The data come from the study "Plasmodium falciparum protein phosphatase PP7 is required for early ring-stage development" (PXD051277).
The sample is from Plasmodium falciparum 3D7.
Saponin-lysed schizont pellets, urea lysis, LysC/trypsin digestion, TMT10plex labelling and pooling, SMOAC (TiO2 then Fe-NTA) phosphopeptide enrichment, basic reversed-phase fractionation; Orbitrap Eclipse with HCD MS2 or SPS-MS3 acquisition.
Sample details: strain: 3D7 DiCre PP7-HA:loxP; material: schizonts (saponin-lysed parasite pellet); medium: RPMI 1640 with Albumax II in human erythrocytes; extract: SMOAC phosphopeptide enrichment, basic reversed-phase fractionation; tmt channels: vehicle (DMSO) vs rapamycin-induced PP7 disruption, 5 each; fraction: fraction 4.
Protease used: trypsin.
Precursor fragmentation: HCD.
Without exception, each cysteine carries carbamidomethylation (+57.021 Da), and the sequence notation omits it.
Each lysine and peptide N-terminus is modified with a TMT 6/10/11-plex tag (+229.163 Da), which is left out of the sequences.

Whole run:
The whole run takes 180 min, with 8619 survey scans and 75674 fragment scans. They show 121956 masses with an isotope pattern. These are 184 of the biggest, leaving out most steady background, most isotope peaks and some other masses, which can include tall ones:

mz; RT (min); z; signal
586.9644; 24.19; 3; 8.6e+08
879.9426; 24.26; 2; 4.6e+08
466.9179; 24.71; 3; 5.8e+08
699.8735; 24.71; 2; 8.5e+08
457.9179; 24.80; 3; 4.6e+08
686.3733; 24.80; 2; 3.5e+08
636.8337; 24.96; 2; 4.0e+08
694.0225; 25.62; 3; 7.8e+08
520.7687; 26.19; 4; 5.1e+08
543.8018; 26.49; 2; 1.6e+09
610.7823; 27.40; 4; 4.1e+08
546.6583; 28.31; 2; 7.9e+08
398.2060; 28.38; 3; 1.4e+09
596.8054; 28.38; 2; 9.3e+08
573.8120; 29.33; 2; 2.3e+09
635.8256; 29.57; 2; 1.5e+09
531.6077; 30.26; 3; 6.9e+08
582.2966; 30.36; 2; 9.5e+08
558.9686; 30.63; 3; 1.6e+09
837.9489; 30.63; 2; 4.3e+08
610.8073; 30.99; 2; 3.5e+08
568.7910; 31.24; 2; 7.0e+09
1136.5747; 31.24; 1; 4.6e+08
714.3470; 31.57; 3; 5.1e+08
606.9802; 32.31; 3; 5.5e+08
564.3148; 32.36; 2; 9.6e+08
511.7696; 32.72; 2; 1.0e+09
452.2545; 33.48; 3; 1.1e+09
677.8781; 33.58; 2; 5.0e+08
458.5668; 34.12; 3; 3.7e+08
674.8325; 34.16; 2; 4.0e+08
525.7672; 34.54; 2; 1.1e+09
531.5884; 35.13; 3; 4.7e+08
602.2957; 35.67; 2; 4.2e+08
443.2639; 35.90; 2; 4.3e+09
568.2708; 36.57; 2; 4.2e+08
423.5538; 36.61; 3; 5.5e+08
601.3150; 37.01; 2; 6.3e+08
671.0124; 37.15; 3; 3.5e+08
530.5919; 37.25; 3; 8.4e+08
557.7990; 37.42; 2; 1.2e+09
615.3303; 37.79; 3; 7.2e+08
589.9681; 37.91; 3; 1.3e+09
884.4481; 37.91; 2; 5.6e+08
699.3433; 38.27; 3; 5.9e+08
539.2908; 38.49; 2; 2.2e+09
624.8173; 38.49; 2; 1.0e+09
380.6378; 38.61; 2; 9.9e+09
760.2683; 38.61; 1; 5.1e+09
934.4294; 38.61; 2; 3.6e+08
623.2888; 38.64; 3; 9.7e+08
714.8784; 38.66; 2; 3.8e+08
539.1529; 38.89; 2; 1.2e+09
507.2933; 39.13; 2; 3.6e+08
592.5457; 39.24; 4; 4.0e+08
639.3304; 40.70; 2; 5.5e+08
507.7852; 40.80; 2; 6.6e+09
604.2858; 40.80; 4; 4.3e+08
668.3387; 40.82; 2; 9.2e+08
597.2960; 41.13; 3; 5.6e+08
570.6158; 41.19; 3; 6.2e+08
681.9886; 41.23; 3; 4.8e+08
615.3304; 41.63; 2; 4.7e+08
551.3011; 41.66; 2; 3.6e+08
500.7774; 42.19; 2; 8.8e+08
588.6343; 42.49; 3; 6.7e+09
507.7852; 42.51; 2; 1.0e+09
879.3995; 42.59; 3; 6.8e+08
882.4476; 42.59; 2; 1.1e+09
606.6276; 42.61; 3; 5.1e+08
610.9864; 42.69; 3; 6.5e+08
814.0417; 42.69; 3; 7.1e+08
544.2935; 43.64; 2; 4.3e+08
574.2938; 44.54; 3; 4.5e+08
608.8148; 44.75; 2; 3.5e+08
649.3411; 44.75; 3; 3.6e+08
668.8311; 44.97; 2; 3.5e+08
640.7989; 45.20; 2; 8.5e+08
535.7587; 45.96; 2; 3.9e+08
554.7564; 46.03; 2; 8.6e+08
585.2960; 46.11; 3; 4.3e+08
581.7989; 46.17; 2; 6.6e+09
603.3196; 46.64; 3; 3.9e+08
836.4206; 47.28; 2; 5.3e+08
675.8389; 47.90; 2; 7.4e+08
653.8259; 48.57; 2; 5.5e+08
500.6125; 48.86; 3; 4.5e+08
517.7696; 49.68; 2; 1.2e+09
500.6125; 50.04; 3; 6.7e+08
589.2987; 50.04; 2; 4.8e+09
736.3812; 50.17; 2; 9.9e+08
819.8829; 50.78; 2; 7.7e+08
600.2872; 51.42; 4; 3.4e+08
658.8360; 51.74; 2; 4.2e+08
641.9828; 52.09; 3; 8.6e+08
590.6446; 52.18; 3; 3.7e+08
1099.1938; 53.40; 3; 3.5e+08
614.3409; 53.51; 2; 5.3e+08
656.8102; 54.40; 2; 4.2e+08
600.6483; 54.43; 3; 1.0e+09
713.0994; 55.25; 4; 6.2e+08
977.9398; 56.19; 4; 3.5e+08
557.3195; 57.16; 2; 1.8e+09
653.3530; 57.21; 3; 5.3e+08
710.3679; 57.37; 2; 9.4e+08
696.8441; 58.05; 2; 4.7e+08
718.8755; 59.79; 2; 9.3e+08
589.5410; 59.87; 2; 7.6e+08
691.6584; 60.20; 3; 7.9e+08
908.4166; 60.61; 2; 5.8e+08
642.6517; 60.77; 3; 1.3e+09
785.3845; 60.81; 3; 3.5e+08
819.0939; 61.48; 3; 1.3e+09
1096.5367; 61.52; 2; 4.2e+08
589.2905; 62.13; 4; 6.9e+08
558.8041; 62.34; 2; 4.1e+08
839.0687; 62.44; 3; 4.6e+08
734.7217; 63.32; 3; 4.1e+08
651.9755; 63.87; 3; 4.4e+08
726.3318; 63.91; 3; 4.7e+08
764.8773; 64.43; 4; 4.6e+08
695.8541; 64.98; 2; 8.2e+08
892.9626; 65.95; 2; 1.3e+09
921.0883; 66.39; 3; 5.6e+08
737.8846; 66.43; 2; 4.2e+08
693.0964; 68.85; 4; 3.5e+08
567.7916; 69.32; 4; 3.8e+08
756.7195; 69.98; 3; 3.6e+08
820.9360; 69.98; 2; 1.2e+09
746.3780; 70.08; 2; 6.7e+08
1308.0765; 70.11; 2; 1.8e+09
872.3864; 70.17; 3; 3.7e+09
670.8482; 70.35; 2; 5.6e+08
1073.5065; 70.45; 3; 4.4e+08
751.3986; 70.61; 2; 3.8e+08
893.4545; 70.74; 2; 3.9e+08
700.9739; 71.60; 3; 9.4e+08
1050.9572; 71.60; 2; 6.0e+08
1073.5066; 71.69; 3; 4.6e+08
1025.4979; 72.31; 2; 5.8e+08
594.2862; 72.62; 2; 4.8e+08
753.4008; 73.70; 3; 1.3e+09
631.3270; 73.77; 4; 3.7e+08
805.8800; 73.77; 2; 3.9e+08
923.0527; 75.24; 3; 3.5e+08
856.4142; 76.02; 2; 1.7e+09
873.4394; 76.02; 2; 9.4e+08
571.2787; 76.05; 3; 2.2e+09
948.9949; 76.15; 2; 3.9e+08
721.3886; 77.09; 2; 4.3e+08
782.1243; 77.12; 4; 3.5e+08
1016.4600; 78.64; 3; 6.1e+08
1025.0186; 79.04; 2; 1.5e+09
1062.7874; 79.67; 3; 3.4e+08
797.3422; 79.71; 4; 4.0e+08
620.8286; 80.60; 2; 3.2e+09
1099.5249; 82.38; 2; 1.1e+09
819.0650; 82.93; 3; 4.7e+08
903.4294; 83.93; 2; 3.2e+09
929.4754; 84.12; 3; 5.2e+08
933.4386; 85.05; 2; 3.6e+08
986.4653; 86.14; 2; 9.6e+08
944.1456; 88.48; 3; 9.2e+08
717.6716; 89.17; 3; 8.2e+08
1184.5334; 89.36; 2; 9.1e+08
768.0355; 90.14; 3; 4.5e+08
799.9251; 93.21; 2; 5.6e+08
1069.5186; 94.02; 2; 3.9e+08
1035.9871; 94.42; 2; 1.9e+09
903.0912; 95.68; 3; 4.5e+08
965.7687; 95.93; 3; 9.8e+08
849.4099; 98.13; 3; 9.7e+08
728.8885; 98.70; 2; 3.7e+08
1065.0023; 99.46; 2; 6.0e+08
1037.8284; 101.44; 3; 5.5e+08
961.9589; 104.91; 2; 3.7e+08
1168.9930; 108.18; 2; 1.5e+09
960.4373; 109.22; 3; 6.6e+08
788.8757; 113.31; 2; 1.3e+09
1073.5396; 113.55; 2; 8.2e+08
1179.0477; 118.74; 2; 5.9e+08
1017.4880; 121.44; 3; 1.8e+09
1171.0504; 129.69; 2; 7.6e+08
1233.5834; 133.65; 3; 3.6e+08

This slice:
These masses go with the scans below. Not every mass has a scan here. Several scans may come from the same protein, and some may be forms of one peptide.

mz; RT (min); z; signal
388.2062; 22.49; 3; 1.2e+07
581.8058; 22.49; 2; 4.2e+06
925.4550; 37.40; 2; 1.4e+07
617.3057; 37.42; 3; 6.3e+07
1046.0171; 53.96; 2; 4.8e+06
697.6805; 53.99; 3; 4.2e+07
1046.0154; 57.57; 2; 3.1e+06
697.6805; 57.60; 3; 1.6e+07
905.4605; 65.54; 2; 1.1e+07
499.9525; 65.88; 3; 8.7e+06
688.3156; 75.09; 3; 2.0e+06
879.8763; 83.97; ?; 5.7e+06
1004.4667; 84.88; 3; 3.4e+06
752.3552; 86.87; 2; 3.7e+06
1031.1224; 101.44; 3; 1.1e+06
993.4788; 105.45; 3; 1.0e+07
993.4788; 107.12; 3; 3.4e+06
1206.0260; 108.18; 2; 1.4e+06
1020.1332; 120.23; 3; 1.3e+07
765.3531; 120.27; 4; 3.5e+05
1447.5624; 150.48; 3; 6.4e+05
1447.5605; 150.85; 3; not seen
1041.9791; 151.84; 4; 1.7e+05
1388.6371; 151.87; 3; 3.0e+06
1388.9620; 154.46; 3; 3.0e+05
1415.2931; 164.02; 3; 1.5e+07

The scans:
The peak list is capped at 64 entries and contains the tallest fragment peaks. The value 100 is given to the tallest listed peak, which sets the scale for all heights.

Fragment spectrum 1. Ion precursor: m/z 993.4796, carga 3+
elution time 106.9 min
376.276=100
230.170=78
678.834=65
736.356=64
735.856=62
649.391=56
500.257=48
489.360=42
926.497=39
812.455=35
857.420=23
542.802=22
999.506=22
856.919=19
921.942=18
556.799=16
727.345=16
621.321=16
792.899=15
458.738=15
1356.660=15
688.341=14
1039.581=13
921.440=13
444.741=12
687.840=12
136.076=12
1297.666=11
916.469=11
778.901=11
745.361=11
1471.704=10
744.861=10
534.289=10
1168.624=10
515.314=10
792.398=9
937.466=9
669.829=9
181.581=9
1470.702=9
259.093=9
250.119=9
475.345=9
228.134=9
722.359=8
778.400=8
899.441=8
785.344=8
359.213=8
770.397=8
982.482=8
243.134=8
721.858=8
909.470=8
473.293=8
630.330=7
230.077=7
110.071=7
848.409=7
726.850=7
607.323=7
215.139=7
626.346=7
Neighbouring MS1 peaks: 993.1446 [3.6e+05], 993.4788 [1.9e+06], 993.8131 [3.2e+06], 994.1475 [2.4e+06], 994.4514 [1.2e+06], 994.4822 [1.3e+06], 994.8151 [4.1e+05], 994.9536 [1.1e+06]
ID: ERQSGET[+79.9663]LEDNIEEINYCIK
Confidence in the match: very strong, 99%
Source protein: Uncharacterized protein (PF3D7_1016000, Q8IJN6)
Peak assignments: 136.076 Imm-Y, 215.139 internal-LE-CO, 228.134 internal-NI, 230.077 internal-DN, 230.170 cleaved tag, 243.134 internal-LE, 259.093 internal-EE, 359.213 b1, 376.276 y1, 458.738 b6(2+), 489.360 y2, 500.257 b7-H3PO4(2+), 515.314 b2, 556.799 b8-H3PO4(2+), 621.321 b9-H3PO4(2+), 626.346 b3-NH3, 649.391 y3, 678.834 b10-H3PO4(2+), 735.856 b11-H3PO4(2+), 736.356 b11-H3PO4(2+) M+1, 770.397 b5-NH3, 792.398 b12-H3PO4(2+), 792.899 b12-H3PO4(2+) M+1, 812.455 y4, 856.919 b13-H3PO4(2+), 857.420 b13-H3PO4(2+) M+1, 899.441 b6-NH3, 909.470 y5-NH3, 916.469 b6, 921.440 b14-H3PO4(2+), 921.942 b14-H3PO4(2+) M+1, 926.497 y5, 999.506 b7-H3PO4, 1039.581 y6, 1168.624 y7, 1297.666 y8, 1356.660 b10-H3PO4, 1470.702 b11-H3PO4, 1471.704 b11-H3PO4 M+1

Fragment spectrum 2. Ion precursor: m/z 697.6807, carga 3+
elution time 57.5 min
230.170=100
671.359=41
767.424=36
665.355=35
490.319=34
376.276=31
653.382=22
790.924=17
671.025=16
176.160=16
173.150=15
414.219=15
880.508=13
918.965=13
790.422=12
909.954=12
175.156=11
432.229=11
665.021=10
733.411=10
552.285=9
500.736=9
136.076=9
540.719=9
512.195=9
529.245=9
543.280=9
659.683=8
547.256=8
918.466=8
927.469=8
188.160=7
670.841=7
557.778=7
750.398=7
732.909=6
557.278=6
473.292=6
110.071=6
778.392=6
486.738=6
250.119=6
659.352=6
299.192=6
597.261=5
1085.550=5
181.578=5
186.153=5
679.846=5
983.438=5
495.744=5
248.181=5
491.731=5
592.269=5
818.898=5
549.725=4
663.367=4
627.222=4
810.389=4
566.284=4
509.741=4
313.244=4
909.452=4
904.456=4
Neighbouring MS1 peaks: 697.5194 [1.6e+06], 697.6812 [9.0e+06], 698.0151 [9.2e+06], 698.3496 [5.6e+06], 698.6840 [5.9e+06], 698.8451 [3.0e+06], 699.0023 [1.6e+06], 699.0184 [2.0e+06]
ID: S[+79.9663]DDRNNSLINYNK
Confidence in the match: very strong, 98%
Source protein: Uncharacterized protein (PF3D7_1016000, Q8IJN6)
Peak assignments: 136.076 Imm-Y, 230.170 cleaved tag, 376.276 y1, 414.219 b2-H3PO4, 473.292 y2-NH3, 490.319 y2, 500.736 b7-H3PO4(2+), 512.195 b2, 529.245 b3-H3PO4, 540.719 b7-H2O(2+), 549.725 b7(2+), 557.278 b8-H3PO4(2+), 557.778 b8-H3PO4(2+) M+1, 597.261 b8-H2O(2+), 627.222 b3, 653.382 y3, 665.021 p-H3PO4(3+), 670.841 b10-H3PO4(2+), 732.909 y10(2+), 733.411 y10(2+) M+1, 750.398 y4-NH3, 767.424 y4, 790.422 y11(2+), 790.924 y11(2+) M+1, 880.508 y5

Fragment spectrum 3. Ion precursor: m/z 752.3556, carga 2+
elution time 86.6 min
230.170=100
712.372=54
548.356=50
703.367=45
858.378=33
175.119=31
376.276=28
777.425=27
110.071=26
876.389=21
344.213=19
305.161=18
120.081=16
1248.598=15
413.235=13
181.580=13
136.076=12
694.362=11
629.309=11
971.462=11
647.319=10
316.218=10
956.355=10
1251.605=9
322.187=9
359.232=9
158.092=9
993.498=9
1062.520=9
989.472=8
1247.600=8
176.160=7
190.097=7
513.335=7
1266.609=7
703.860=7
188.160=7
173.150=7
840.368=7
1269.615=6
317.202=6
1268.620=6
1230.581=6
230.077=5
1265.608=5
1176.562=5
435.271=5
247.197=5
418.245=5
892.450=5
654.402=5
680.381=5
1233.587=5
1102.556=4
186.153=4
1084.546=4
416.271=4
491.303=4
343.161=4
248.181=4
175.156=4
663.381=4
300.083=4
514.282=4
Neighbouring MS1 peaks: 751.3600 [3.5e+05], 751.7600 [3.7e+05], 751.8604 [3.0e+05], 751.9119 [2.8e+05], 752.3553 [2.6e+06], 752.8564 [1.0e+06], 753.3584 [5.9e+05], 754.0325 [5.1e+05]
ID: NS[+79.9663]TDNDLIFR
Confidence in the match: very strong, 98%
Source protein: Voldacs domain-containing protein, putative (PF3D7_1333800, A0A5K1K8U1)
Peak assignments: 120.081 Imm-F, 158.092 y1-NH3, 175.119 y1, 230.077 internal-DN, 230.170 cleaved tag, 305.161 y2-NH3, 316.218 a1, 322.187 y2, 343.161 internal-NDL, 344.213 b1, 413.235 b2-H3PO4, 418.245 y3-NH3, 435.271 y3, 514.282 b3-H3PO4, 548.356 y4, 629.309 b4-H3PO4, 663.381 y5, 703.367 p-H3PO4(2+), 777.425 y6, 858.378 b6-H3PO4, 892.450 y7, 956.355 b6, 971.462 b7-H3PO4, 993.498 y8, 1062.520 y9-H3PO4, 1084.546 b8-H3PO4

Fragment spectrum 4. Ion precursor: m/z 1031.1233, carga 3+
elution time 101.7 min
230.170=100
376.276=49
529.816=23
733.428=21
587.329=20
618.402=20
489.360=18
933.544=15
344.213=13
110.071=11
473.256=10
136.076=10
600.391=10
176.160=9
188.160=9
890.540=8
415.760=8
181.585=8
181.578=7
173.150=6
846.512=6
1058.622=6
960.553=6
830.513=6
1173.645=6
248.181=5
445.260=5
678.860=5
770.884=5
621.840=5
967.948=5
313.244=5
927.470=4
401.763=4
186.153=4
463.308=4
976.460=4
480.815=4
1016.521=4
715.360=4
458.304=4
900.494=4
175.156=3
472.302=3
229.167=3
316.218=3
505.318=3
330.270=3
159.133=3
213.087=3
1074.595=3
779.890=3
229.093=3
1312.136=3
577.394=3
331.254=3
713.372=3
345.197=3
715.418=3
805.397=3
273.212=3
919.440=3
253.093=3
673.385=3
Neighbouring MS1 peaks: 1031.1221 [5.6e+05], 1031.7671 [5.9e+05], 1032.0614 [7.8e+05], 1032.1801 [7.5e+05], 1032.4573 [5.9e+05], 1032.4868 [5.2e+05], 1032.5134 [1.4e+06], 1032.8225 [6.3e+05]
ID: NEKIDDS[+79.9663]NS[+79.9663]DS[+79.9663]NNNIDELK
Confidence in the match: very strong, 99%
Source protein: U4/U6 snRNA-associated-splicing factor, putative (PF3D7_0920900, Q8I2U4)
Peak assignments: 229.093 internal-NN, 230.170 cleaved tag, 316.218 a1, 344.213 b1, 376.276 y1, 415.760 b3(2+), 445.260 a2, 472.302 b4(2+), 473.256 b2, 489.360 y2, 529.816 b5(2+), 587.329 b6(2+), 600.391 y3-H2O, 618.402 y3, 621.840 b7-H3PO4(2+), 678.860 b8-H3PO4(2+), 715.418 y4-H2O, 733.428 y4, 830.513 b3, 846.512 y5, 960.553 y6, 1058.622 b5, 1074.595 y7, 1173.645 b6

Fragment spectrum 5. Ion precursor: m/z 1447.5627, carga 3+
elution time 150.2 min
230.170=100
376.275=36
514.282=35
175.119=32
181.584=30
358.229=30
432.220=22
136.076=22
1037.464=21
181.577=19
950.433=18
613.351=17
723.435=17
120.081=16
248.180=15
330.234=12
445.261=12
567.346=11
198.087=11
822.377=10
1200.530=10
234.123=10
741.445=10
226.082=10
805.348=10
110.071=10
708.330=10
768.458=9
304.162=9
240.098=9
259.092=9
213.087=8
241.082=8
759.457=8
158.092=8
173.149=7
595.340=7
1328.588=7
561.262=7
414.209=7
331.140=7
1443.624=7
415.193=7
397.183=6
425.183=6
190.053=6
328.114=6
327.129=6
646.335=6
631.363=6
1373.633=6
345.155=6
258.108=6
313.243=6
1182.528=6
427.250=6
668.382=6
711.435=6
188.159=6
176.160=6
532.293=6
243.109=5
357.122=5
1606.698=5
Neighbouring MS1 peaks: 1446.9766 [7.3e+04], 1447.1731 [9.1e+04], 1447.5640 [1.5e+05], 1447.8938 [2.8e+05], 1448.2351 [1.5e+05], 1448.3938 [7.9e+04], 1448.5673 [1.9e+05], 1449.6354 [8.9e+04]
ID: no confident match

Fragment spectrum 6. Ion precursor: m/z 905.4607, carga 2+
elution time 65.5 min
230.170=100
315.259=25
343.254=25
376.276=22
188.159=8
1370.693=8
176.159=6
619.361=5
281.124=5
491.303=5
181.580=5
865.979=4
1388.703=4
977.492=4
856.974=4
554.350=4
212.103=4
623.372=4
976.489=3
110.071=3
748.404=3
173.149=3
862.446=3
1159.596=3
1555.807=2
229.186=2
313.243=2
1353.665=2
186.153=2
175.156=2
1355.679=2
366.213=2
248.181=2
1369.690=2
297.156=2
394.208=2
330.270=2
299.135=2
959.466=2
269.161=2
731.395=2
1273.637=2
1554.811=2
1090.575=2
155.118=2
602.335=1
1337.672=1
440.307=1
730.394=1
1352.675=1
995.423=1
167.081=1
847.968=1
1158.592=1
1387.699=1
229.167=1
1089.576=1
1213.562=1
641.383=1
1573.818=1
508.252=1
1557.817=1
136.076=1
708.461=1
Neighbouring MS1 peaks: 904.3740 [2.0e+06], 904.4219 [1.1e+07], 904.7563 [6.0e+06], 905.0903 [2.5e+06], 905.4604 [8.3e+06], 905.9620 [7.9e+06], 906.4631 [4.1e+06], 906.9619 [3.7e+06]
ID: LPNS[+79.9663]INNEQDK
Confidence in the match: very strong, 99%
Source protein: Uncharacterized protein (PF3D7_1016000, Q8IJN6)
Peak assignments: 230.170 cleaved tag, 315.259 a1, 343.254 b1, 376.276 y1, 440.307 b2, 491.303 y2, 554.350 b3, 602.335 y3-NH3, 619.361 y3, 623.372 b4-H3PO4, 730.394 y4-H2O, 748.404 y4, 862.446 y5, 959.466 y6-NH3, 976.489 y6, 1089.576 y7, 1090.575 y7 M+1, 1158.592 y8-H3PO4, 1369.690 y10-H3PO4

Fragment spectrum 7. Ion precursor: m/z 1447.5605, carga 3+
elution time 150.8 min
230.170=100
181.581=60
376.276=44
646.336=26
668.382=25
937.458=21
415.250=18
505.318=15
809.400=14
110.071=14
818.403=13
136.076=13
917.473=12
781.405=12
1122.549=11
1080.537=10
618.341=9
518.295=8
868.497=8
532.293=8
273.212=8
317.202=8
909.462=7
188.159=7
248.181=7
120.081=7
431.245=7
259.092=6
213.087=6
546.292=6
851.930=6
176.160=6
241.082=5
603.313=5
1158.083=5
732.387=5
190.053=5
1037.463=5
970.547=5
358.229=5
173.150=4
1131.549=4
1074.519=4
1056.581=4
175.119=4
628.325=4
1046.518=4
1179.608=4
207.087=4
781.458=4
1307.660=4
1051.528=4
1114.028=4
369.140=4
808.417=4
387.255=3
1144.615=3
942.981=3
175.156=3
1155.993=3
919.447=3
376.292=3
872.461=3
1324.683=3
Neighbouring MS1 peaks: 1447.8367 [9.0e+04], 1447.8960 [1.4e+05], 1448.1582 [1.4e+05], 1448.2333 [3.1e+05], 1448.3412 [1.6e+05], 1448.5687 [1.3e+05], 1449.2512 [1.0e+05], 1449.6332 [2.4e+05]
ID: SNTNYQHS[+79.9663]NNS[+79.9663]NYS[+79.9663]DESLNMFSNS[+79.9663]STSIYEK
Confidence in the match: very weak, 10%
Next best: SNTNYQHS[+79.9663]NNS[+79.9663]NYS[+79.9663]DESLNMFS[+79.9663]NSSTSIYEK - very weak, 10%; SNTNYQHS[+79.9663]NNS[+79.9663]NY[+79.9663]SDESLNMFSNS[+79.9663]STSIYEK - very weak, 10%; SNTNYQHS[+79.9663]NNSNY[+79.9663]S[+79.9663]DESLNMFSNS[+79.9663]STSIYEK - very weak, 10%
The doubt is over which residue is modified.
Source protein: Uncharacterized protein (PF3D7_1016000, Q8IJN6), if the peptide is right
Peak assignments, assuming the first: 110.071 Imm-H, 120.081 Imm-F, 136.076 Imm-Y, 230.170 cleaved tag, 317.202 b1, 376.276 y1, 431.245 b2, 505.318 y2, 532.293 b3, 618.341 a4, 628.325 b4-H2O, 646.336 b4, 668.382 y3, 781.405 a5, 781.458 y4, 809.400 b5, 868.497 y5, 909.462 a6, 919.447 b6-H2O, 937.458 b6, 1046.518 a7, 1056.581 y7, 1074.519 b7

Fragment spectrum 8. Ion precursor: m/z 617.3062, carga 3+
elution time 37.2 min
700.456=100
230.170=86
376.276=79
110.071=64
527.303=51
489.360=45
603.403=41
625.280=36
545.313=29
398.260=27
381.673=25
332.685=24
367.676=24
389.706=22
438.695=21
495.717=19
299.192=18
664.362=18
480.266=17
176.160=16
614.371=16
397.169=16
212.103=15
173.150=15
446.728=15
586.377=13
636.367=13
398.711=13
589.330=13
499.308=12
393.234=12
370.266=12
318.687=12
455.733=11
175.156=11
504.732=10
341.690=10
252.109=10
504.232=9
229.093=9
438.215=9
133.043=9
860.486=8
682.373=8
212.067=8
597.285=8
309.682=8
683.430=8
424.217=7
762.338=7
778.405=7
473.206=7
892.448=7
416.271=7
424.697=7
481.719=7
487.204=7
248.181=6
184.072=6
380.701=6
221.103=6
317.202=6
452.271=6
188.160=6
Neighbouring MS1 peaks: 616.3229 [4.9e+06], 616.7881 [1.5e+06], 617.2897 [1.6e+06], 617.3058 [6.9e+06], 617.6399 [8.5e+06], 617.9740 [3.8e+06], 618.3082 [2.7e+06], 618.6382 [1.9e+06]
ID: S[+79.9663]VEHNNCPNLK
Confidence in the match: very strong, 99%
Source protein: Uncharacterized protein (PF3D7_1016000, Q8IJN6)
Peak assignments: 110.071 Imm-H, 133.043 Imm-C(cam), 212.103 internal-PN, 229.093 internal-NN, 230.170 cleaved tag, 252.109 internal-HN, 332.685 b4-H3PO4(2+), 376.276 y1, 381.673 b4(2+), 389.706 b5-H3PO4(2+), 397.169 b1, 398.260 b2-H3PO4, 438.695 b5(2+), 446.728 b6-H3PO4(2+), 487.204 b6-NH3(2+), 489.360 y2, 495.717 b6(2+), 527.303 b3-H3PO4, 586.377 y3-NH3, 597.285 a3, 603.403 y3, 625.280 b3, 664.362 b4-H3PO4, 683.430 y4-NH3, 700.456 y4, 762.338 b4, 778.405 b5-H3PO4, 860.486 y5, 892.448 b6-H3PO4

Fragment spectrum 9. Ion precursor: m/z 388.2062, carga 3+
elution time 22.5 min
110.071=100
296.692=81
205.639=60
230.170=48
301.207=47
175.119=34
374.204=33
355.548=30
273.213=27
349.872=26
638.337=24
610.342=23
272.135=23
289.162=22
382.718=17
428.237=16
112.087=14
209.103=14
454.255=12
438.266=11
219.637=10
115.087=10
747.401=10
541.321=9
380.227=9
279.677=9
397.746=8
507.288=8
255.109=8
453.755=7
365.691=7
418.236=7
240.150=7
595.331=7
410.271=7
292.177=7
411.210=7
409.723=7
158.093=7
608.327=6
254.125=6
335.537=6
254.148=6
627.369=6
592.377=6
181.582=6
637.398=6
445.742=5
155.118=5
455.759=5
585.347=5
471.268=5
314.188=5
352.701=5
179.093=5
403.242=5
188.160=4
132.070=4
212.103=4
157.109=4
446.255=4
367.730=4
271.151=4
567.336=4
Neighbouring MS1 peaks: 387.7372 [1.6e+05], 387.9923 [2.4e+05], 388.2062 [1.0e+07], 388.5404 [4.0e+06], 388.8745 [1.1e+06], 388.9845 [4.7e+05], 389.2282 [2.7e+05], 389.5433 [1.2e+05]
ID: AHS[+79.9663]LRNR
Confidence in the match: very strong, 99%
Source protein: Uncharacterized protein (PF3D7_1016000, Q8IJN6)
Peak assignments: 110.071 Imm-H, 112.087 Imm-R-NH3, 157.109 y1-H2O, 158.093 y1-NH3, 175.119 y1, 219.637 b2(2+), 230.170 cleaved tag, 254.148 b3-H3PO4(2+), 271.151 y2-H2O, 272.135 y2-NH3, 273.213 a1, 279.677 y4(2+), 289.162 y2, 301.207 b1, 314.188 y5-H3PO4(2+), 355.548 p-H3PO4(3+), 382.718 y6-H3PO4(2+), 410.271 a2, 428.237 y3-NH3, 438.266 b2, 507.288 b3-H3PO4, 541.321 y4-NH3, 627.369 y5-H3PO4

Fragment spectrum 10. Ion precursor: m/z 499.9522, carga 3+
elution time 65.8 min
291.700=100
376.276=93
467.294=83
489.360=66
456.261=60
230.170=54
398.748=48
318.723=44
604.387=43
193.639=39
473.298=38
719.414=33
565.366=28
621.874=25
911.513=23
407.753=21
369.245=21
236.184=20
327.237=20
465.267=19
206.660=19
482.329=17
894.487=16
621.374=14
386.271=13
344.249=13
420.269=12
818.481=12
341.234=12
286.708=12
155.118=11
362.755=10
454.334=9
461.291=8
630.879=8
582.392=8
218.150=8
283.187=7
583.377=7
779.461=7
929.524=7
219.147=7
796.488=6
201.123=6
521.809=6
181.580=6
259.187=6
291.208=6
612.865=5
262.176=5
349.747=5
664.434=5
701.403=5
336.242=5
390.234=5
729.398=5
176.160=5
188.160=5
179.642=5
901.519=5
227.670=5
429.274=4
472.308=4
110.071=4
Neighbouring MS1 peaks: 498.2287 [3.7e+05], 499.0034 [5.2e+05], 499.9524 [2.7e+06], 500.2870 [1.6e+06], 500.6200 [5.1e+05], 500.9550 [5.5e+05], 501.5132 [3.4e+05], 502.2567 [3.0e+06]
ID: RIT[+79.9663]VDDIK
Confidence in the match: very strong, 99%
Source protein: Uncharacterized protein (PF3D7_1016000, Q8IJN6)
Peak assignments: 193.639 b1(2+), 230.170 cleaved tag, 291.700 b3-H3PO4(2+), 341.234 b4-H3PO4(2+), 376.276 y1, 386.271 b1, 398.748 b5-H3PO4(2+), 456.261 b6-H3PO4(2+), 467.294 p-H3PO4(3+), 482.329 b2-NH3, 489.360 y2, 582.392 b3-H3PO4, 604.387 y3, 701.403 y4-H2O, 719.414 y4, 796.488 b5-H3PO4, 818.481 y5, 901.519 y6-H3PO4, 911.513 b6-H3PO4

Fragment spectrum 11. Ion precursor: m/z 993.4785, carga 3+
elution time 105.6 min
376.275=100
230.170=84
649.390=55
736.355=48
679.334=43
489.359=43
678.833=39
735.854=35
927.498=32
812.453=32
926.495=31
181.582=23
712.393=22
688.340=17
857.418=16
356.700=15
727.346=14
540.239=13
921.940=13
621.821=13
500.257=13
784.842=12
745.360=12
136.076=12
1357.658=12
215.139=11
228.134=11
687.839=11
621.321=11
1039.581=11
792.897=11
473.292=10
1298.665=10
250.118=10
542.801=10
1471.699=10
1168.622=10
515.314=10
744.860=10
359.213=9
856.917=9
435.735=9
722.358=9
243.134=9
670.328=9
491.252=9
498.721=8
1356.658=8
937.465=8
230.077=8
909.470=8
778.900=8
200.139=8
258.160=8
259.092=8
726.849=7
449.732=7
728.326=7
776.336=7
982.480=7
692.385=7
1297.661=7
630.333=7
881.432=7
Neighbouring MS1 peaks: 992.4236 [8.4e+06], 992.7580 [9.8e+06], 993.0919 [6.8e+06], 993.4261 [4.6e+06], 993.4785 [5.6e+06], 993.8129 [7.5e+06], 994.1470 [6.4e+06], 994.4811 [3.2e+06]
Same precursor as scan 1. A modification may sit on another residue here, which would move the fragments between the two sites. Shared peaks include scan 1's y1, y2, y3, y4, y5, y6, y7 and y8.
ID: ERQS[+79.9663]GETLEDNIEEINYCIK
Confidence in the match: very strong, 99%
Source protein: Uncharacterized protein (PF3D7_1016000, Q8IJN6)
Peak assignments: 136.076 Imm-Y, 200.139 internal-NI-CO, 215.139 internal-TL, 228.134 internal-NI, 230.077 internal-DN, 230.170 cleaved tag, 243.134 internal-LE, 258.160 b2(2+), 259.092 internal-EE, 356.700 b4-H3PO4(2+), 359.213 b1, 376.275 y1, 449.732 b6-H3PO4(2+), 489.359 y2, 498.721 b6(2+), 500.257 b7-H3PO4(2+), 515.314 b2, 540.239 b7-H2O(2+), 621.321 b9-H3PO4(2+), 621.821 b9-H3PO4(2+) M+1, 649.390 y3, 678.833 b10-H3PO4(2+), 679.334 b10-H3PO4(2+) M+1, 712.393 b4-H3PO4, 735.854 b11-H3PO4(2+), 736.355 b11-H3PO4(2+) M+1, 776.336 b11-NH3(2+), 784.842 b11(2+), 812.453 y4, 856.917 b13-H3PO4(2+), 857.418 b13-H3PO4(2+) M+1, 909.470 y5-NH3, 926.495 y5, 927.498 y5 M+1, 1039.581 y6, 1168.622 y7, 1297.661 y8, 1298.665 y8 M+1, 1356.658 b10-H3PO4, 1357.658 b10-H3PO4 M+1

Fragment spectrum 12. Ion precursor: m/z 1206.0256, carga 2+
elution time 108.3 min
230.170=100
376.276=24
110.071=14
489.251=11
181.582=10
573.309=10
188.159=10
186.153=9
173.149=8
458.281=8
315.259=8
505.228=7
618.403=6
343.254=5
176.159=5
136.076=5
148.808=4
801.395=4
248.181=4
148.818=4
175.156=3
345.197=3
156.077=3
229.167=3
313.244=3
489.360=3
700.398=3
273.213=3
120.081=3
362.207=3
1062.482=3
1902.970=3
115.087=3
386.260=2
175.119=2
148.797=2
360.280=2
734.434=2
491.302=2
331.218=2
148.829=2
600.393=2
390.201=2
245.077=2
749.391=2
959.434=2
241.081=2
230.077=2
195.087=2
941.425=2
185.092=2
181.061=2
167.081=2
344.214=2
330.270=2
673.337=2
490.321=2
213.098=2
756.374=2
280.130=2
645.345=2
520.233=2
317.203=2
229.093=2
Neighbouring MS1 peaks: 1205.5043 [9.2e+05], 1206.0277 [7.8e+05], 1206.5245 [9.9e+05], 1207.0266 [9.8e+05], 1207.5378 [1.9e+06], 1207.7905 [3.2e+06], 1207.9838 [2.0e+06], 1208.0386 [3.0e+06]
ID: IDDS[+79.9663]NS[+79.9663]DSNNNIDELK
Confidence in the match: very weak, 35%
Next best: IDDS[+79.9663]NSDS[+79.9663]NNNIDELK - very weak, 30%; IDDSNS[+79.9663]DS[+79.9663]NNNIDELK - very weak, 20%
The doubt is over which residue is modified.
Source protein: U4/U6 snRNA-associated-splicing factor, putative (PF3D7_0920900, Q8I2U4)
Peak assignments, assuming the first: 230.170 cleaved tag, 315.259 a1, 343.254 b1, 376.276 y1, 458.281 b2, 489.360 y2, 573.309 b3, 600.393 y3-H2O, 618.403 y3, 756.374 b5-H3PO4

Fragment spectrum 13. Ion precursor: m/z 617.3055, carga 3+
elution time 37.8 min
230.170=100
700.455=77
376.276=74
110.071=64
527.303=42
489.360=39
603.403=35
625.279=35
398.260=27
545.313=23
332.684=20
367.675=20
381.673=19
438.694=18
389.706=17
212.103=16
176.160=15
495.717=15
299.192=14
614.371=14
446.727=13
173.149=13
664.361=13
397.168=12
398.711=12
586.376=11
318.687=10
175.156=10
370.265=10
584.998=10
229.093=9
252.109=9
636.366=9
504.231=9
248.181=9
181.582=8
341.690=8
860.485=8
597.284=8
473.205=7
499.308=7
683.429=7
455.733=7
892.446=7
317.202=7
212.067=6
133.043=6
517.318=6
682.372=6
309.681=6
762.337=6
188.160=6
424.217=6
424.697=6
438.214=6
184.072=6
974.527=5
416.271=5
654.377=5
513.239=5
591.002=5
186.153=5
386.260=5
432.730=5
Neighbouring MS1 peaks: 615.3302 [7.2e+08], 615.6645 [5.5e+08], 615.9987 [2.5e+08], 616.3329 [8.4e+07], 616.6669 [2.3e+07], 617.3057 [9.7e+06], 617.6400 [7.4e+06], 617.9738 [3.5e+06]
The same precursor as scan 8. The peaks in common include scan 8's b4(2+), b5(2+), b6(2+), y1, y2, y3, y4 and y5.
ID: S[+79.9663]VEHNNCPNLK
Confidence in the match: very strong, 99%
Source protein: Uncharacterized protein (PF3D7_1016000, Q8IJN6)
Peak assignments: 110.071 Imm-H, 133.043 Imm-C(cam), 212.103 internal-PN, 229.093 internal-NN, 230.170 cleaved tag, 252.109 internal-HN, 332.684 b4-H3PO4(2+), 376.276 y1, 381.673 b4(2+), 389.706 b5-H3PO4(2+), 397.168 b1, 398.260 b2-H3PO4, 438.694 b5(2+), 446.727 b6-H3PO4(2+), 489.360 y2, 495.717 b6(2+), 527.303 b3-H3PO4, 586.376 y3-NH3, 597.284 a3, 603.403 y3, 625.279 b3, 664.361 b4-H3PO4, 683.429 y4-NH3, 700.455 y4, 762.337 b4, 860.485 y5, 892.446 b6-H3PO4, 974.527 y6

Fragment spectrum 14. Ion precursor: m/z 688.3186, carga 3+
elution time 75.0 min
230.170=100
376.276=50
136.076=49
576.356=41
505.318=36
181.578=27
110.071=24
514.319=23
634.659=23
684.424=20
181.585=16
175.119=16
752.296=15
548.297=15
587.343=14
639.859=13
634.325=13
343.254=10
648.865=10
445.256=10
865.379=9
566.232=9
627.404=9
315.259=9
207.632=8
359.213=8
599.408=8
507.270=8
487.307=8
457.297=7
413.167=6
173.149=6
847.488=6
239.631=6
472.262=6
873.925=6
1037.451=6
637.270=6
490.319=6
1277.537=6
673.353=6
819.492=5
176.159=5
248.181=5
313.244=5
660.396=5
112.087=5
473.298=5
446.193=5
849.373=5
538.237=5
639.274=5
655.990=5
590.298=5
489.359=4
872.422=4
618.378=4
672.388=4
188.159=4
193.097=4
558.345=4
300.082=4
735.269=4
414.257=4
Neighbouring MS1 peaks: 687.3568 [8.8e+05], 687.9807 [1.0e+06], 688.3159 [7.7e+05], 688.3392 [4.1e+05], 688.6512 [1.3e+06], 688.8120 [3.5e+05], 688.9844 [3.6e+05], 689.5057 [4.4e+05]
ID: no confident match

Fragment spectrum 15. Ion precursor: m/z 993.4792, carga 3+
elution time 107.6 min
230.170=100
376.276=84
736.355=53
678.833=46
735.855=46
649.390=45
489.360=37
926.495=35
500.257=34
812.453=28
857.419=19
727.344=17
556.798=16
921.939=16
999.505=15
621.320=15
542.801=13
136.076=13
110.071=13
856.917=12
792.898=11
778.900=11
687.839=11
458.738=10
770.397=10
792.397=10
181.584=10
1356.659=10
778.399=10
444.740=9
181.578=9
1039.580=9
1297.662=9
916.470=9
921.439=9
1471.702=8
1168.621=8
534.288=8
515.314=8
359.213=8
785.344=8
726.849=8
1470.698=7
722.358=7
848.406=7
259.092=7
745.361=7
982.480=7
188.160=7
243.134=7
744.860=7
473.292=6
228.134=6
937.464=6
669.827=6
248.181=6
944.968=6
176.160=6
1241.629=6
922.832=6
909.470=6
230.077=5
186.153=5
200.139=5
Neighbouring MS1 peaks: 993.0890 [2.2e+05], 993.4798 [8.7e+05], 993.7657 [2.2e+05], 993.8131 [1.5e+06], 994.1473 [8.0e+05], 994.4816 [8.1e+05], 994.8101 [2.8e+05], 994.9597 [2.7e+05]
Same precursor as scan 1. The peaks in common include scan 1's y1, y2, y3, y4, y5, y6, y7 and y8.
ID: ERQSGET[+79.9663]LEDNIEEINYCIK
Confidence in the match: very strong, 99%
Source protein: Uncharacterized protein (PF3D7_1016000, Q8IJN6)
Peak assignments: 136.076 Imm-Y, 200.139 internal-NI-CO, 228.134 internal-NI, 230.077 internal-DN, 230.170 cleaved tag, 243.134 internal-LE, 259.092 internal-EE, 359.213 b1, 376.276 y1, 458.738 b6(2+), 489.360 y2, 500.257 b7-H3PO4(2+), 515.314 b2, 556.798 b8-H3PO4(2+), 621.320 b9-H3PO4(2+), 649.390 y3, 678.833 b10-H3PO4(2+), 735.855 b11-H3PO4(2+), 736.355 b11-H3PO4(2+) M+1, 770.397 b5-NH3, 792.397 b12-H3PO4(2+), 792.898 b12-H3PO4(2+) M+1, 812.453 y4, 856.917 b13-H3PO4(2+), 857.419 b13-H3PO4(2+) M+1, 909.470 y5-NH3, 916.470 b6, 921.439 b14-H3PO4(2+), 921.939 b14-H3PO4(2+) M+1, 926.495 y5, 999.505 b7-H3PO4, 1039.580 y6, 1168.621 y7, 1241.629 b9-H3PO4, 1297.662 y8, 1356.659 b10-H3PO4, 1470.698 b11-H3PO4, 1471.702 b11-H3PO4 M+1

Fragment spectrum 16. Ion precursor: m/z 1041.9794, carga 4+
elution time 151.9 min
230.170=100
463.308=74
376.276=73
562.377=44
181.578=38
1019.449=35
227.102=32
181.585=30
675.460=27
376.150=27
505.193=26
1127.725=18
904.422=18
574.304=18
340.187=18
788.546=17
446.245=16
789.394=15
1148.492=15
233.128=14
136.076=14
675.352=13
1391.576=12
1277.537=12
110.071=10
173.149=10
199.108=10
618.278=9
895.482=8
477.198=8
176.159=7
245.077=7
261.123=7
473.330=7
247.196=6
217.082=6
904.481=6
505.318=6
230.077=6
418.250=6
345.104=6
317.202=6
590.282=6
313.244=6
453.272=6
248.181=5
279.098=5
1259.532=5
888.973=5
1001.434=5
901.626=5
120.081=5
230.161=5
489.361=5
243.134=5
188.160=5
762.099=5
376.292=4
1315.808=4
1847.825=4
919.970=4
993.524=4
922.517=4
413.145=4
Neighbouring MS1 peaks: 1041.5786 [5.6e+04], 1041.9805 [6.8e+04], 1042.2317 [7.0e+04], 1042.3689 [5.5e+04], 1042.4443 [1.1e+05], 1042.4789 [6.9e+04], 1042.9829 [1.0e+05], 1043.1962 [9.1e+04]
ID: SEQTNDDEENS[+79.9663]DTDNDLPYDEISTPEILLVSK with an M+1 precursor
Confidence in the match: weak, 40%
Next best: SEQTNDDEENSDT[+79.9663]DNDLPYDEISTPEILLVSK with an M+1 precursor - very weak, 30%; SEQTNDDEENSDTDNDLPYDEIST[+79.9663]PEILLVSK with an M+1 precursor - very weak, 10%; SEQTNDDEENSDTDNDLPY[+79.9663]DEISTPEILLVSK with an M+1 precursor - very weak, 10%
The doubt is over which residue is modified.
Source protein: Voldacs domain-containing protein, putative (PF3D7_1333800, A0A5K1K8U1)
Peak assignments, assuming the first: 136.076 Imm-Y, 199.108 internal-TP, 217.082 internal-DT, 227.102 internal-PE, 230.077 internal-ND, 230.170 cleaved tag, 233.128 internal-PY-CO, 243.134 internal-EI, 245.077 internal-DE, 261.123 internal-PY, 279.098 internal-YD, 317.202 b1, 340.187 internal-PEI, 345.104 internal-NDD, 376.150 internal-PYD, 376.276 y1, 418.250 a2, 446.245 b2, 453.272 internal-PEIL, 463.308 y2, 505.193 internal-PYDE, 562.377 y3, 574.304 b3, 618.278 internal-PYDEI, 675.352 b4, 675.460 y4, 788.546 y5, 789.394 b5, 901.626 y6, 904.422 b6, 1001.434 b7-H2O, 1019.449 b7, 1127.725 y8, 1148.492 b8, 1259.532 b9-H2O, 1277.537 b9, 1315.808 y10, 1391.576 b10

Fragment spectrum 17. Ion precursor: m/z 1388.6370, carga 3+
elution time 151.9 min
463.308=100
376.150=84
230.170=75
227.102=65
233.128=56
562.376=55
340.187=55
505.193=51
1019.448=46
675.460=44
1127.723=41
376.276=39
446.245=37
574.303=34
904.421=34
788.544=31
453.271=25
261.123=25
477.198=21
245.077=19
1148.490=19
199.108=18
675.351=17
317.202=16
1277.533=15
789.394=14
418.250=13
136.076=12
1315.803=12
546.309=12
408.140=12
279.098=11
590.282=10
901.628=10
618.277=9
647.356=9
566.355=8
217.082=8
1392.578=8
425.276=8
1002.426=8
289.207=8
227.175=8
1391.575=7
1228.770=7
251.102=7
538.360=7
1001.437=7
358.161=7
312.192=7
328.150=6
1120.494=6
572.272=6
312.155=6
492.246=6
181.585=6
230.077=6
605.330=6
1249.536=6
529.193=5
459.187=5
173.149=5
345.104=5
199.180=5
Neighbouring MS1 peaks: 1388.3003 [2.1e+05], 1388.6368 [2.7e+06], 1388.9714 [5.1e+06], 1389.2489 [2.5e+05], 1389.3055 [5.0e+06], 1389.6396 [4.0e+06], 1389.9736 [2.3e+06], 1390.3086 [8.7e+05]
ID: SEQTNDDEENS[+79.9663]DTDNDLPYDEISTPEILLVSK
Confidence in the match: weak, 45%
Next best: SEQTNDDEENSDT[+79.9663]DNDLPYDEISTPEILLVSK - very weak, 30%; SEQTNDDEENSDTDNDLPY[+79.9663]DEISTPEILLVSK - very weak, 15%; SEQTNDDEENSDTDNDLPYDEIS[+79.9663]TPEILLVSK - very weak, 5%
The doubt is over which residue is modified.
Source protein: Voldacs domain-containing protein, putative (PF3D7_1333800, A0A5K1K8U1)
Peak assignments, assuming the first: 136.076 Imm-Y, 199.108 internal-TP, 199.180 internal-IL-CO, 217.082 internal-DT, 227.102 internal-PE, 227.175 internal-IL, 230.077 internal-ND, 230.170 cleaved tag, 233.128 internal-PY-CO, 245.077 internal-DE, 251.102 internal-YD-CO, 261.123 internal-PY, 279.098 internal-YD, 289.207 a1, 317.202 b1, 328.150 internal-TPE, 340.187 internal-PEI, 345.104 internal-NDD, 358.161 internal-DEI, 376.150 internal-PYD, 376.276 y1, 408.140 internal-YDE, 418.250 a2, 446.245 b2, 453.271 internal-PEIL, 463.308 y2, 505.193 internal-PYDE, 546.309 a3, 562.376 y3, 566.355 internal-PEILL, 574.303 b3, 618.277 internal-PYDEI, 647.356 a4, 675.351 b4, 675.460 y4, 788.544 y5, 789.394 b5, 901.628 y6, 904.421 b6, 1001.437 b7-H2O, 1002.426 b7-NH3, 1019.448 b7, 1120.494 a8, 1127.723 y8, 1148.490 b8, 1228.770 y9, 1249.536 a9, 1277.533 b9, 1315.803 y10, 1391.575 b10, 1392.578 b10 M+1

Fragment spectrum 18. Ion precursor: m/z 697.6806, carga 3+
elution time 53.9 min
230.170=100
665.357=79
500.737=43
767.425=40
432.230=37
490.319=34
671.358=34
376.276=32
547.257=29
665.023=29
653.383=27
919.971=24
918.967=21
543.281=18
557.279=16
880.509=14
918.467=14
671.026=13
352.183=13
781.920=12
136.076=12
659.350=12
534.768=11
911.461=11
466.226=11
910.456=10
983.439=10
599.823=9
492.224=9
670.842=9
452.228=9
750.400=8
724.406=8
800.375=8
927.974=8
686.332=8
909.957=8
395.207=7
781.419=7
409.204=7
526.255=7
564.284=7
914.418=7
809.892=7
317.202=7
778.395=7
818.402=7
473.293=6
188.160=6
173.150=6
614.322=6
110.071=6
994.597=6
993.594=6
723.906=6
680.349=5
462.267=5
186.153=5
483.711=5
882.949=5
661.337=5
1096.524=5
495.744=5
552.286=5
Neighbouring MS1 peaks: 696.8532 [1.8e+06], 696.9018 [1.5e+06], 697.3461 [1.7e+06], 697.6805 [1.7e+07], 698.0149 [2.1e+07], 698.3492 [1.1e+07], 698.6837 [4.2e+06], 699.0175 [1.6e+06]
The same precursor as scan 2, but 4 min earlier. A modification may sit on another residue here, which would move the fragments between the two sites. Recurring here: that scan's y1, y2, y3, y4 and y5.
ID: SDDRNNS[+79.9663]LINYNK
Confidence in the match: very strong, 99%
Source protein: Uncharacterized protein (PF3D7_1016000, Q8IJN6)
Peak assignments: 136.076 Imm-Y, 230.170 cleaved tag, 317.202 b1, 352.183 b4(2+), 376.276 y1, 409.204 b5(2+), 432.230 b2, 466.226 b6(2+), 473.293 y2-NH3, 490.319 y2, 500.737 b7-H3PO4(2+), 547.257 b3, 557.279 b8-H3PO4(2+), 653.383 y3, 665.023 p-H3PO4(3+), 670.842 b10-H3PO4(2+), 686.332 b4-NH3, 723.906 y10-H3PO4(2+), 724.406 y10-H3PO4(2+) M+1, 750.400 y4-NH3, 767.425 y4, 781.419 y11-H3PO4(2+), 781.920 y11-H3PO4(2+) M+1, 800.375 b5-NH3, 880.509 y5, 914.418 b6-NH3, 993.594 y6, 994.597 y6 M+1

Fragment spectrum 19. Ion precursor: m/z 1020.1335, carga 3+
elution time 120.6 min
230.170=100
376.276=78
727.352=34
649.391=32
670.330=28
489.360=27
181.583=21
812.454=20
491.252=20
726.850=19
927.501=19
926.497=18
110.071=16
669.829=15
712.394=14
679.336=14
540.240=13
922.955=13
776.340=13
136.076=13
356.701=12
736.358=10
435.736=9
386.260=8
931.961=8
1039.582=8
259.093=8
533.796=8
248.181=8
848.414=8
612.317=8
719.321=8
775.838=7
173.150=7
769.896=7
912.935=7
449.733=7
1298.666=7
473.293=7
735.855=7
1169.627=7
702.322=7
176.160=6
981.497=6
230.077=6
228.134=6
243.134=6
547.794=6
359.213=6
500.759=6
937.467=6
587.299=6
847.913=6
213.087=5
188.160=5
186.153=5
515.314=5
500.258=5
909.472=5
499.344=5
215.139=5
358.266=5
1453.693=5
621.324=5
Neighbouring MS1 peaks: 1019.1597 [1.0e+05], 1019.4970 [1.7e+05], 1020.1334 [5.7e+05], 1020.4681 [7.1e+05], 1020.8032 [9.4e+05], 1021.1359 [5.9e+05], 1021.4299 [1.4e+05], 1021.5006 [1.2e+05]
Compared with scan 1, this peptide measures about 79.96 Da heavier. Recurring here: that scan's b1, b2, y1, y2, y3, y4, y5 and y6.
ID: ERQS[+79.9663]GET[+79.9663]LEDNIEEINYCIK
Confidence in the match: very strong, 99%
Source protein: Uncharacterized protein (PF3D7_1016000, Q8IJN6)
Peak assignments: 136.076 Imm-Y, 230.170 cleaved tag, 356.701 b4-H3PO4(2+), 358.266 y1-H2O, 359.213 b1, 376.276 y1, 449.733 b6-H3PO4(2+), 489.360 y2, 515.314 b2, 540.240 b7-H3PO4(2+), 649.391 y3, 712.394 b4-H3PO4, 775.838 b11-H3PO4(2+), 776.340 b11-H3PO4(2+) M+1, 812.454 y4, 909.472 y5-NH3, 926.497 y5, 927.501 y5 M+1, 1039.582 y6

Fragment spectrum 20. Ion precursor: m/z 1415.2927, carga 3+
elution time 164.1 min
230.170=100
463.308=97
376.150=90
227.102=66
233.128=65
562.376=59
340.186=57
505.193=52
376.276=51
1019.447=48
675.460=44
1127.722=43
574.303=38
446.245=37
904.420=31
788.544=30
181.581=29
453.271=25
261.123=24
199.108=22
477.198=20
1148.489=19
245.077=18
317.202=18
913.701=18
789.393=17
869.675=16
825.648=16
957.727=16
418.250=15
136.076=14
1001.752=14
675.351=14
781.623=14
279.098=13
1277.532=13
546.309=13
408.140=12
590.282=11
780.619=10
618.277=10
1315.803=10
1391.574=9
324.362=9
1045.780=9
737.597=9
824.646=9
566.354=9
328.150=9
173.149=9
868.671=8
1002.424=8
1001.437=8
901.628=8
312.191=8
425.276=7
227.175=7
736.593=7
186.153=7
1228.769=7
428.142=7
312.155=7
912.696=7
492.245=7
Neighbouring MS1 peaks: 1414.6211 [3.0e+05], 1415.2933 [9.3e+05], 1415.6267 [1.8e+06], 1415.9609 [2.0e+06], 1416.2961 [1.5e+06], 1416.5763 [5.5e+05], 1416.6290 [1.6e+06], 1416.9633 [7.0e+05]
ID: SEQTNDDEENS[+79.9663]DT[+79.9663]DNDLPYDEISTPEILLVSK
Confidence in the match: very weak, 35%
Next best: SEQTNDDEENS[+79.9663]DTDNDLPY[+79.9663]DEISTPEILLVSK - very weak, 25%; SEQTNDDEENSDT[+79.9663]DNDLPY[+79.9663]DEISTPEILLVSK - very weak, 15%; SEQTNDDEENS[+79.9663]DTDNDLPYDEIS[+79.9663]TPEILLVSK - very weak, 5%
The doubt is over which residue is modified.
Source protein: Voldacs domain-containing protein, putative (PF3D7_1333800, A0A5K1K8U1)
Peak assignments, assuming the first: 136.076 Imm-Y, 199.108 internal-TP, 227.102 internal-PE, 227.175 internal-IL, 230.170 cleaved tag, 233.128 internal-PY-CO, 245.077 internal-DE, 261.123 internal-PY, 279.098 internal-YD, 317.202 b1, 328.150 internal-TPE, 340.186 internal-PEI, 376.150 internal-PYD, 376.276 y1, 408.140 internal-YDE, 418.250 a2, 446.245 b2, 453.271 internal-PEIL, 463.308 y2, 505.193 internal-PYDE, 546.309 a3, 562.376 y3, 566.354 internal-PEILL, 574.303 b3, 618.277 internal-PYDEI, 675.351 b4, 675.460 y4, 788.544 y5, 789.393 b5, 901.628 y6, 904.420 b6, 1001.437 b7-H2O, 1002.424 b7-NH3, 1019.447 b7, 1127.722 y8, 1148.489 b8, 1228.769 y9, 1277.532 b9, 1315.803 y10, 1391.574 b10

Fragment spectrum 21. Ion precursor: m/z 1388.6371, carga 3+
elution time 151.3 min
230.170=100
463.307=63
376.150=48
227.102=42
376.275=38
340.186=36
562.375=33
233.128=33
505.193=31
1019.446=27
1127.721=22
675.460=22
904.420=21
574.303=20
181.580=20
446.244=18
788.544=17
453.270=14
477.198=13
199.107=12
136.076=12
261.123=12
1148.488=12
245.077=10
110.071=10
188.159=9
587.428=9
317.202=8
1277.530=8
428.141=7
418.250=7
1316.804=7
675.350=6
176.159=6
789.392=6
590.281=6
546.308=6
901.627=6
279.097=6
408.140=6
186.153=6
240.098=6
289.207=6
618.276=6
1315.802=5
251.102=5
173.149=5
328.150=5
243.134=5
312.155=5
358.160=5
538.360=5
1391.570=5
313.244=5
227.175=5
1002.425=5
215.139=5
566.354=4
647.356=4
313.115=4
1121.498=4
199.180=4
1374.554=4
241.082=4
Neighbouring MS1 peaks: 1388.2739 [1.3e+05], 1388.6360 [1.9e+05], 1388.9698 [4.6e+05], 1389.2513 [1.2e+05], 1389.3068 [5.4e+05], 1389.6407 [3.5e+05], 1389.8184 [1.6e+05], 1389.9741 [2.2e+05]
ID: SEQTNDDEENS[+79.9663]DTDNDLPYDEISTPEILLVSK
Confidence in the match: weak, 40%
Next best: SEQTNDDEENSDT[+79.9663]DNDLPYDEISTPEILLVSK - very weak, 25%; SEQTNDDEENSDTDNDLPY[+79.9663]DEISTPEILLVSK - very weak, 25%; SEQTNDDEENSDTDNDLPYDEIST[+79.9663]PEILLVSK - very weak, 5%
The doubt is over which residue is modified.
Source protein: Voldacs domain-containing protein, putative (PF3D7_1333800, A0A5K1K8U1)
Peak assignments, assuming the first: 136.076 Imm-Y, 199.107 internal-TP, 199.180 internal-IL-CO, 215.139 internal-EI-CO, 227.102 internal-PE, 227.175 internal-IL, 230.170 cleaved tag, 233.128 internal-PY-CO, 243.134 internal-EI, 245.077 internal-DE, 251.102 internal-YD-CO, 261.123 internal-PY, 279.097 internal-YD, 289.207 a1, 317.202 b1, 328.150 internal-TPE, 340.186 internal-PEI, 358.160 internal-DEI, 376.150 internal-PYD, 376.275 y1, 408.140 internal-YDE, 418.250 a2, 446.244 b2, 453.270 internal-PEIL, 463.307 y2, 505.193 internal-PYDE, 546.308 a3, 562.375 y3, 566.354 internal-PEILL, 574.303 b3, 618.276 internal-PYDEI, 647.356 a4, 675.350 b4, 675.460 y4, 788.544 y5, 789.392 b5, 901.627 y6, 904.420 b6, 1002.425 b7-NH3, 1019.446 b7, 1127.721 y8, 1148.488 b8, 1277.530 b9, 1315.802 y10, 1316.804 y10 M+1, 1374.554 b10-NH3, 1391.570 b10

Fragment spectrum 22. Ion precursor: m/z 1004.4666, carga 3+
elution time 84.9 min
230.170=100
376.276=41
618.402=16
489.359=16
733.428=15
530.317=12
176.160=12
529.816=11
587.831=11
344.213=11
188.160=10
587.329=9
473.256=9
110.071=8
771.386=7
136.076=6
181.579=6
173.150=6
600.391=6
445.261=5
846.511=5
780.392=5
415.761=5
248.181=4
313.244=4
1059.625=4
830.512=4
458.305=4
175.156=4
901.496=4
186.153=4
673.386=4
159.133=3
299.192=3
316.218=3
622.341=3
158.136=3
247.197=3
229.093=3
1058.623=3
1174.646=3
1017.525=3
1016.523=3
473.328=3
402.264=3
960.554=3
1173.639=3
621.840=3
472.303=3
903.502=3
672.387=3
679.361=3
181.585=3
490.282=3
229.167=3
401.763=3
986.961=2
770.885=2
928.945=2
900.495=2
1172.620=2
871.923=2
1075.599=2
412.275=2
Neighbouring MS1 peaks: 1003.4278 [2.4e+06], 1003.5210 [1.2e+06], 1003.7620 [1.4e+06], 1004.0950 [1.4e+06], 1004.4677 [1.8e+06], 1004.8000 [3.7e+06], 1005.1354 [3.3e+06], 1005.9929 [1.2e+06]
Relative to scan 4, this peptide measures about 79.97 Da lighter. The peaks in common include that scan's b5(2+), b6(2+), y1, y2, y3, y4, y5 and y6.
ID: NEKIDDS[+79.9663]NSDS[+79.9663]NNNIDELK
Confidence in the match: weak, 50%
Next best: NEKIDDS[+79.9663]NS[+79.9663]DSNNNIDELK - weak, 45%
The doubt is over which residue is modified.
Source protein: U4/U6 snRNA-associated-splicing factor, putative (PF3D7_0920900, Q8I2U4)
Peak assignments, assuming the first: 230.170 cleaved tag, 316.218 a1, 344.213 b1, 376.276 y1, 415.761 b3(2+), 445.261 a2, 472.303 b4(2+), 473.256 b2, 489.359 y2, 529.816 b5(2+), 530.317 b5(2+) M+1, 587.329 b6(2+), 587.831 b6(2+) M+1, 600.391 y3-H2O, 618.402 y3, 621.840 b7-H3PO4(2+), 622.341 b7-H3PO4(2+) M+1, 733.428 y4, 830.512 b3, 846.511 y5, 960.554 y6, 1058.623 b5

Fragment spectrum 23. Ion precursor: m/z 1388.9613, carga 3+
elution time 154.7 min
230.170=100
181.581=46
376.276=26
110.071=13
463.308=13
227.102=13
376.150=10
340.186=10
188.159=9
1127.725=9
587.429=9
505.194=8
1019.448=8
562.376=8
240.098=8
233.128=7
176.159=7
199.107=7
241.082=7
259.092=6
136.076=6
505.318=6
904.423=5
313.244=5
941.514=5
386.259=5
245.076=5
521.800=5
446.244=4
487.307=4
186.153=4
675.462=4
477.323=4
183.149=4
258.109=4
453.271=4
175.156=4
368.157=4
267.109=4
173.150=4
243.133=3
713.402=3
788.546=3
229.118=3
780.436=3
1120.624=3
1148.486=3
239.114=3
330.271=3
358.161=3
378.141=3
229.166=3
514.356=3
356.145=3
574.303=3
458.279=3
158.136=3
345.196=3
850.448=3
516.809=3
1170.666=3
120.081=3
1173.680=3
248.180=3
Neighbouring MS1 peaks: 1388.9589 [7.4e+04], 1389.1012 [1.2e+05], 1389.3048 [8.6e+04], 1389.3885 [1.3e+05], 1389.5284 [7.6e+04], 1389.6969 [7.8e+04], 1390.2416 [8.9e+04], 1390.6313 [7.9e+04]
ID: SEQTNDDEEN[+0.9840]S[+79.9663]DTDNDLPYDEISTPEILLVSK
Confidence in the match: very weak, 30%
Next best: SEQTNDDEENS[+79.9663]DTDN[+0.9840]DLPYDEISTPEILLVSK - very weak, 30%; SEQTNDDEENSDTDNDLPYDEIST[+79.9663]PEILLVSK with an M+1 precursor - very weak, 15%; SEQTNDDEENSDTDNDLPYDEIS[+79.9663]TPEILLVSK with an M+1 precursor - very weak, 5%
Source protein: Voldacs domain-containing protein, putative (PF3D7_1333800, A0A5K1K8U1), if the peptide is right
Peak assignments, assuming the first: 136.076 Imm-Y, 230.170 cleaved tag, 340.186 internal-PEI, 358.161 internal-DEI, 376.150 internal-PYD, 376.276 y1, 386.259 y5-NH3(2+), 446.244 b2, 453.271 internal-PEIL, 463.308 y2, 505.194 internal-PYDE, 562.376 y3, 574.303 b3, 675.462 y4, 788.546 y5, 904.423 b6, 1019.448 b7, 1127.725 y8, 1148.486 b8

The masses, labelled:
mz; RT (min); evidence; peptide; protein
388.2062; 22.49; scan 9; AHS[+79.9663]LRNR; Uncharacterized protein (Q8IJN6)
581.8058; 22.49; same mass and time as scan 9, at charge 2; AHS[+79.9663]LRNR; Uncharacterized protein (Q8IJN6)
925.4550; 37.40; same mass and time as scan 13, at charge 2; S[+79.9663]VEHNNCPNLK; Uncharacterized protein (Q8IJN6)
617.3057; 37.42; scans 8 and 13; S[+79.9663]VEHNNCPNLK; Uncharacterized protein (Q8IJN6)
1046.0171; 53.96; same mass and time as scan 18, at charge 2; SDDRNNS[+79.9663]LINYNK; Uncharacterized protein (Q8IJN6)
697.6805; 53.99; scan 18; SDDRNNS[+79.9663]LINYNK; Uncharacterized protein (Q8IJN6)
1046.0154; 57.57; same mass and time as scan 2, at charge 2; S[+79.9663]DDRNNSLINYNK; Uncharacterized protein (Q8IJN6)
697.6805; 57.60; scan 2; S[+79.9663]DDRNNSLINYNK; Uncharacterized protein (Q8IJN6)
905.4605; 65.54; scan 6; LPNS[+79.9663]INNEQDK; Uncharacterized protein (Q8IJN6)
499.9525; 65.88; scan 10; RIT[+79.9663]VDDIK; Uncharacterized protein (Q8IJN6)
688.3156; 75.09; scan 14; unassigned; -
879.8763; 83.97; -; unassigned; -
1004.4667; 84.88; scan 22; NEKIDDS[+79.9663]NSDS[+79.9663]NNNIDELK (site uncertain); U4/U6 snRNA-associated-splicing factor, putative (Q8I2U4)
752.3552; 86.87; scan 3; NS[+79.9663]TDNDLIFR; Voldacs domain-containing protein, putative (A0A5K1K8U1)
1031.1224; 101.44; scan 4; NEKIDDS[+79.9663]NS[+79.9663]DS[+79.9663]NNNIDELK; U4/U6 snRNA-associated-splicing factor, putative (Q8I2U4)
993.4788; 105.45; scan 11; ERQS[+79.9663]GETLEDNIEEINYCIK; Uncharacterized protein (Q8IJN6)
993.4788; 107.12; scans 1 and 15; ERQSGET[+79.9663]LEDNIEEINYCIK; Uncharacterized protein (Q8IJN6)
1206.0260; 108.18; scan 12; IDDS[+79.9663]NS[+79.9663]DSNNNIDELK (site uncertain); U4/U6 snRNA-associated-splicing factor, putative (Q8I2U4)
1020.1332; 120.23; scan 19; ERQS[+79.9663]GET[+79.9663]LEDNIEEINYCIK; Uncharacterized protein (Q8IJN6)
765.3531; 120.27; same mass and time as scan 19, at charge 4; ERQS[+79.9663]GET[+79.9663]LEDNIEEINYCIK; Uncharacterized protein (Q8IJN6)
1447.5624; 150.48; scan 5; unassigned; -
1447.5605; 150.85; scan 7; SNTNYQHS[+79.9663]NNS[+79.9663]NYS[+79.9663]DESLNMFSNS[+79.9663]STSIYEK (only a guess); Uncharacterized protein (Q8IJN6), if the peptide is right
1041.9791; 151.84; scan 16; SEQTNDDEENS[+79.9663]DTDNDLPYDEISTPEILLVSK with an M+1 precursor (site uncertain); Voldacs domain-containing protein, putative (A0A5K1K8U1)
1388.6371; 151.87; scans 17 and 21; SEQTNDDEENS[+79.9663]DTDNDLPYDEISTPEILLVSK (site uncertain); Voldacs domain-containing protein, putative (A0A5K1K8U1)
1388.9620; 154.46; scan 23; SEQTNDDEEN[+0.9840]S[+79.9663]DTDNDLPYDEISTPEILLVSK (only a guess); Voldacs domain-containing protein, putative (A0A5K1K8U1), if the peptide is right
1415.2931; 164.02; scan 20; SEQTNDDEENS[+79.9663]DT[+79.9663]DNDLPYDEISTPEILLVSK (site uncertain); Voldacs domain-containing protein, putative (A0A5K1K8U1)

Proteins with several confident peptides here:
- Scans 1, 2, 6, 8, 9, 10, 11, 13, 15, 18 and 19: 6 peptides of Uncharacterized protein (PF3D7_1016000, Q8IJN6). These scans cover residues 9-28, 91-101, 107-113, 210-222, 230-240 and 251-258 of its 453 residues. Scan 7 may belong here too.
- Scans 3, 16, 17, 20 and 21: 2 peptides of Voldacs domain-containing protein, putative (PF3D7_1333800, A0A5K1K8U1). These scans cover residues 148-189 of its 234 residues. Scan 23 may belong here too.
- Scans 4, 12 and 22: 2 peptides of U4/U6 snRNA-associated-splicing factor, putative (PF3D7_0920900, Q8I2U4). These scans cover residues 60-78 of its 480 residues.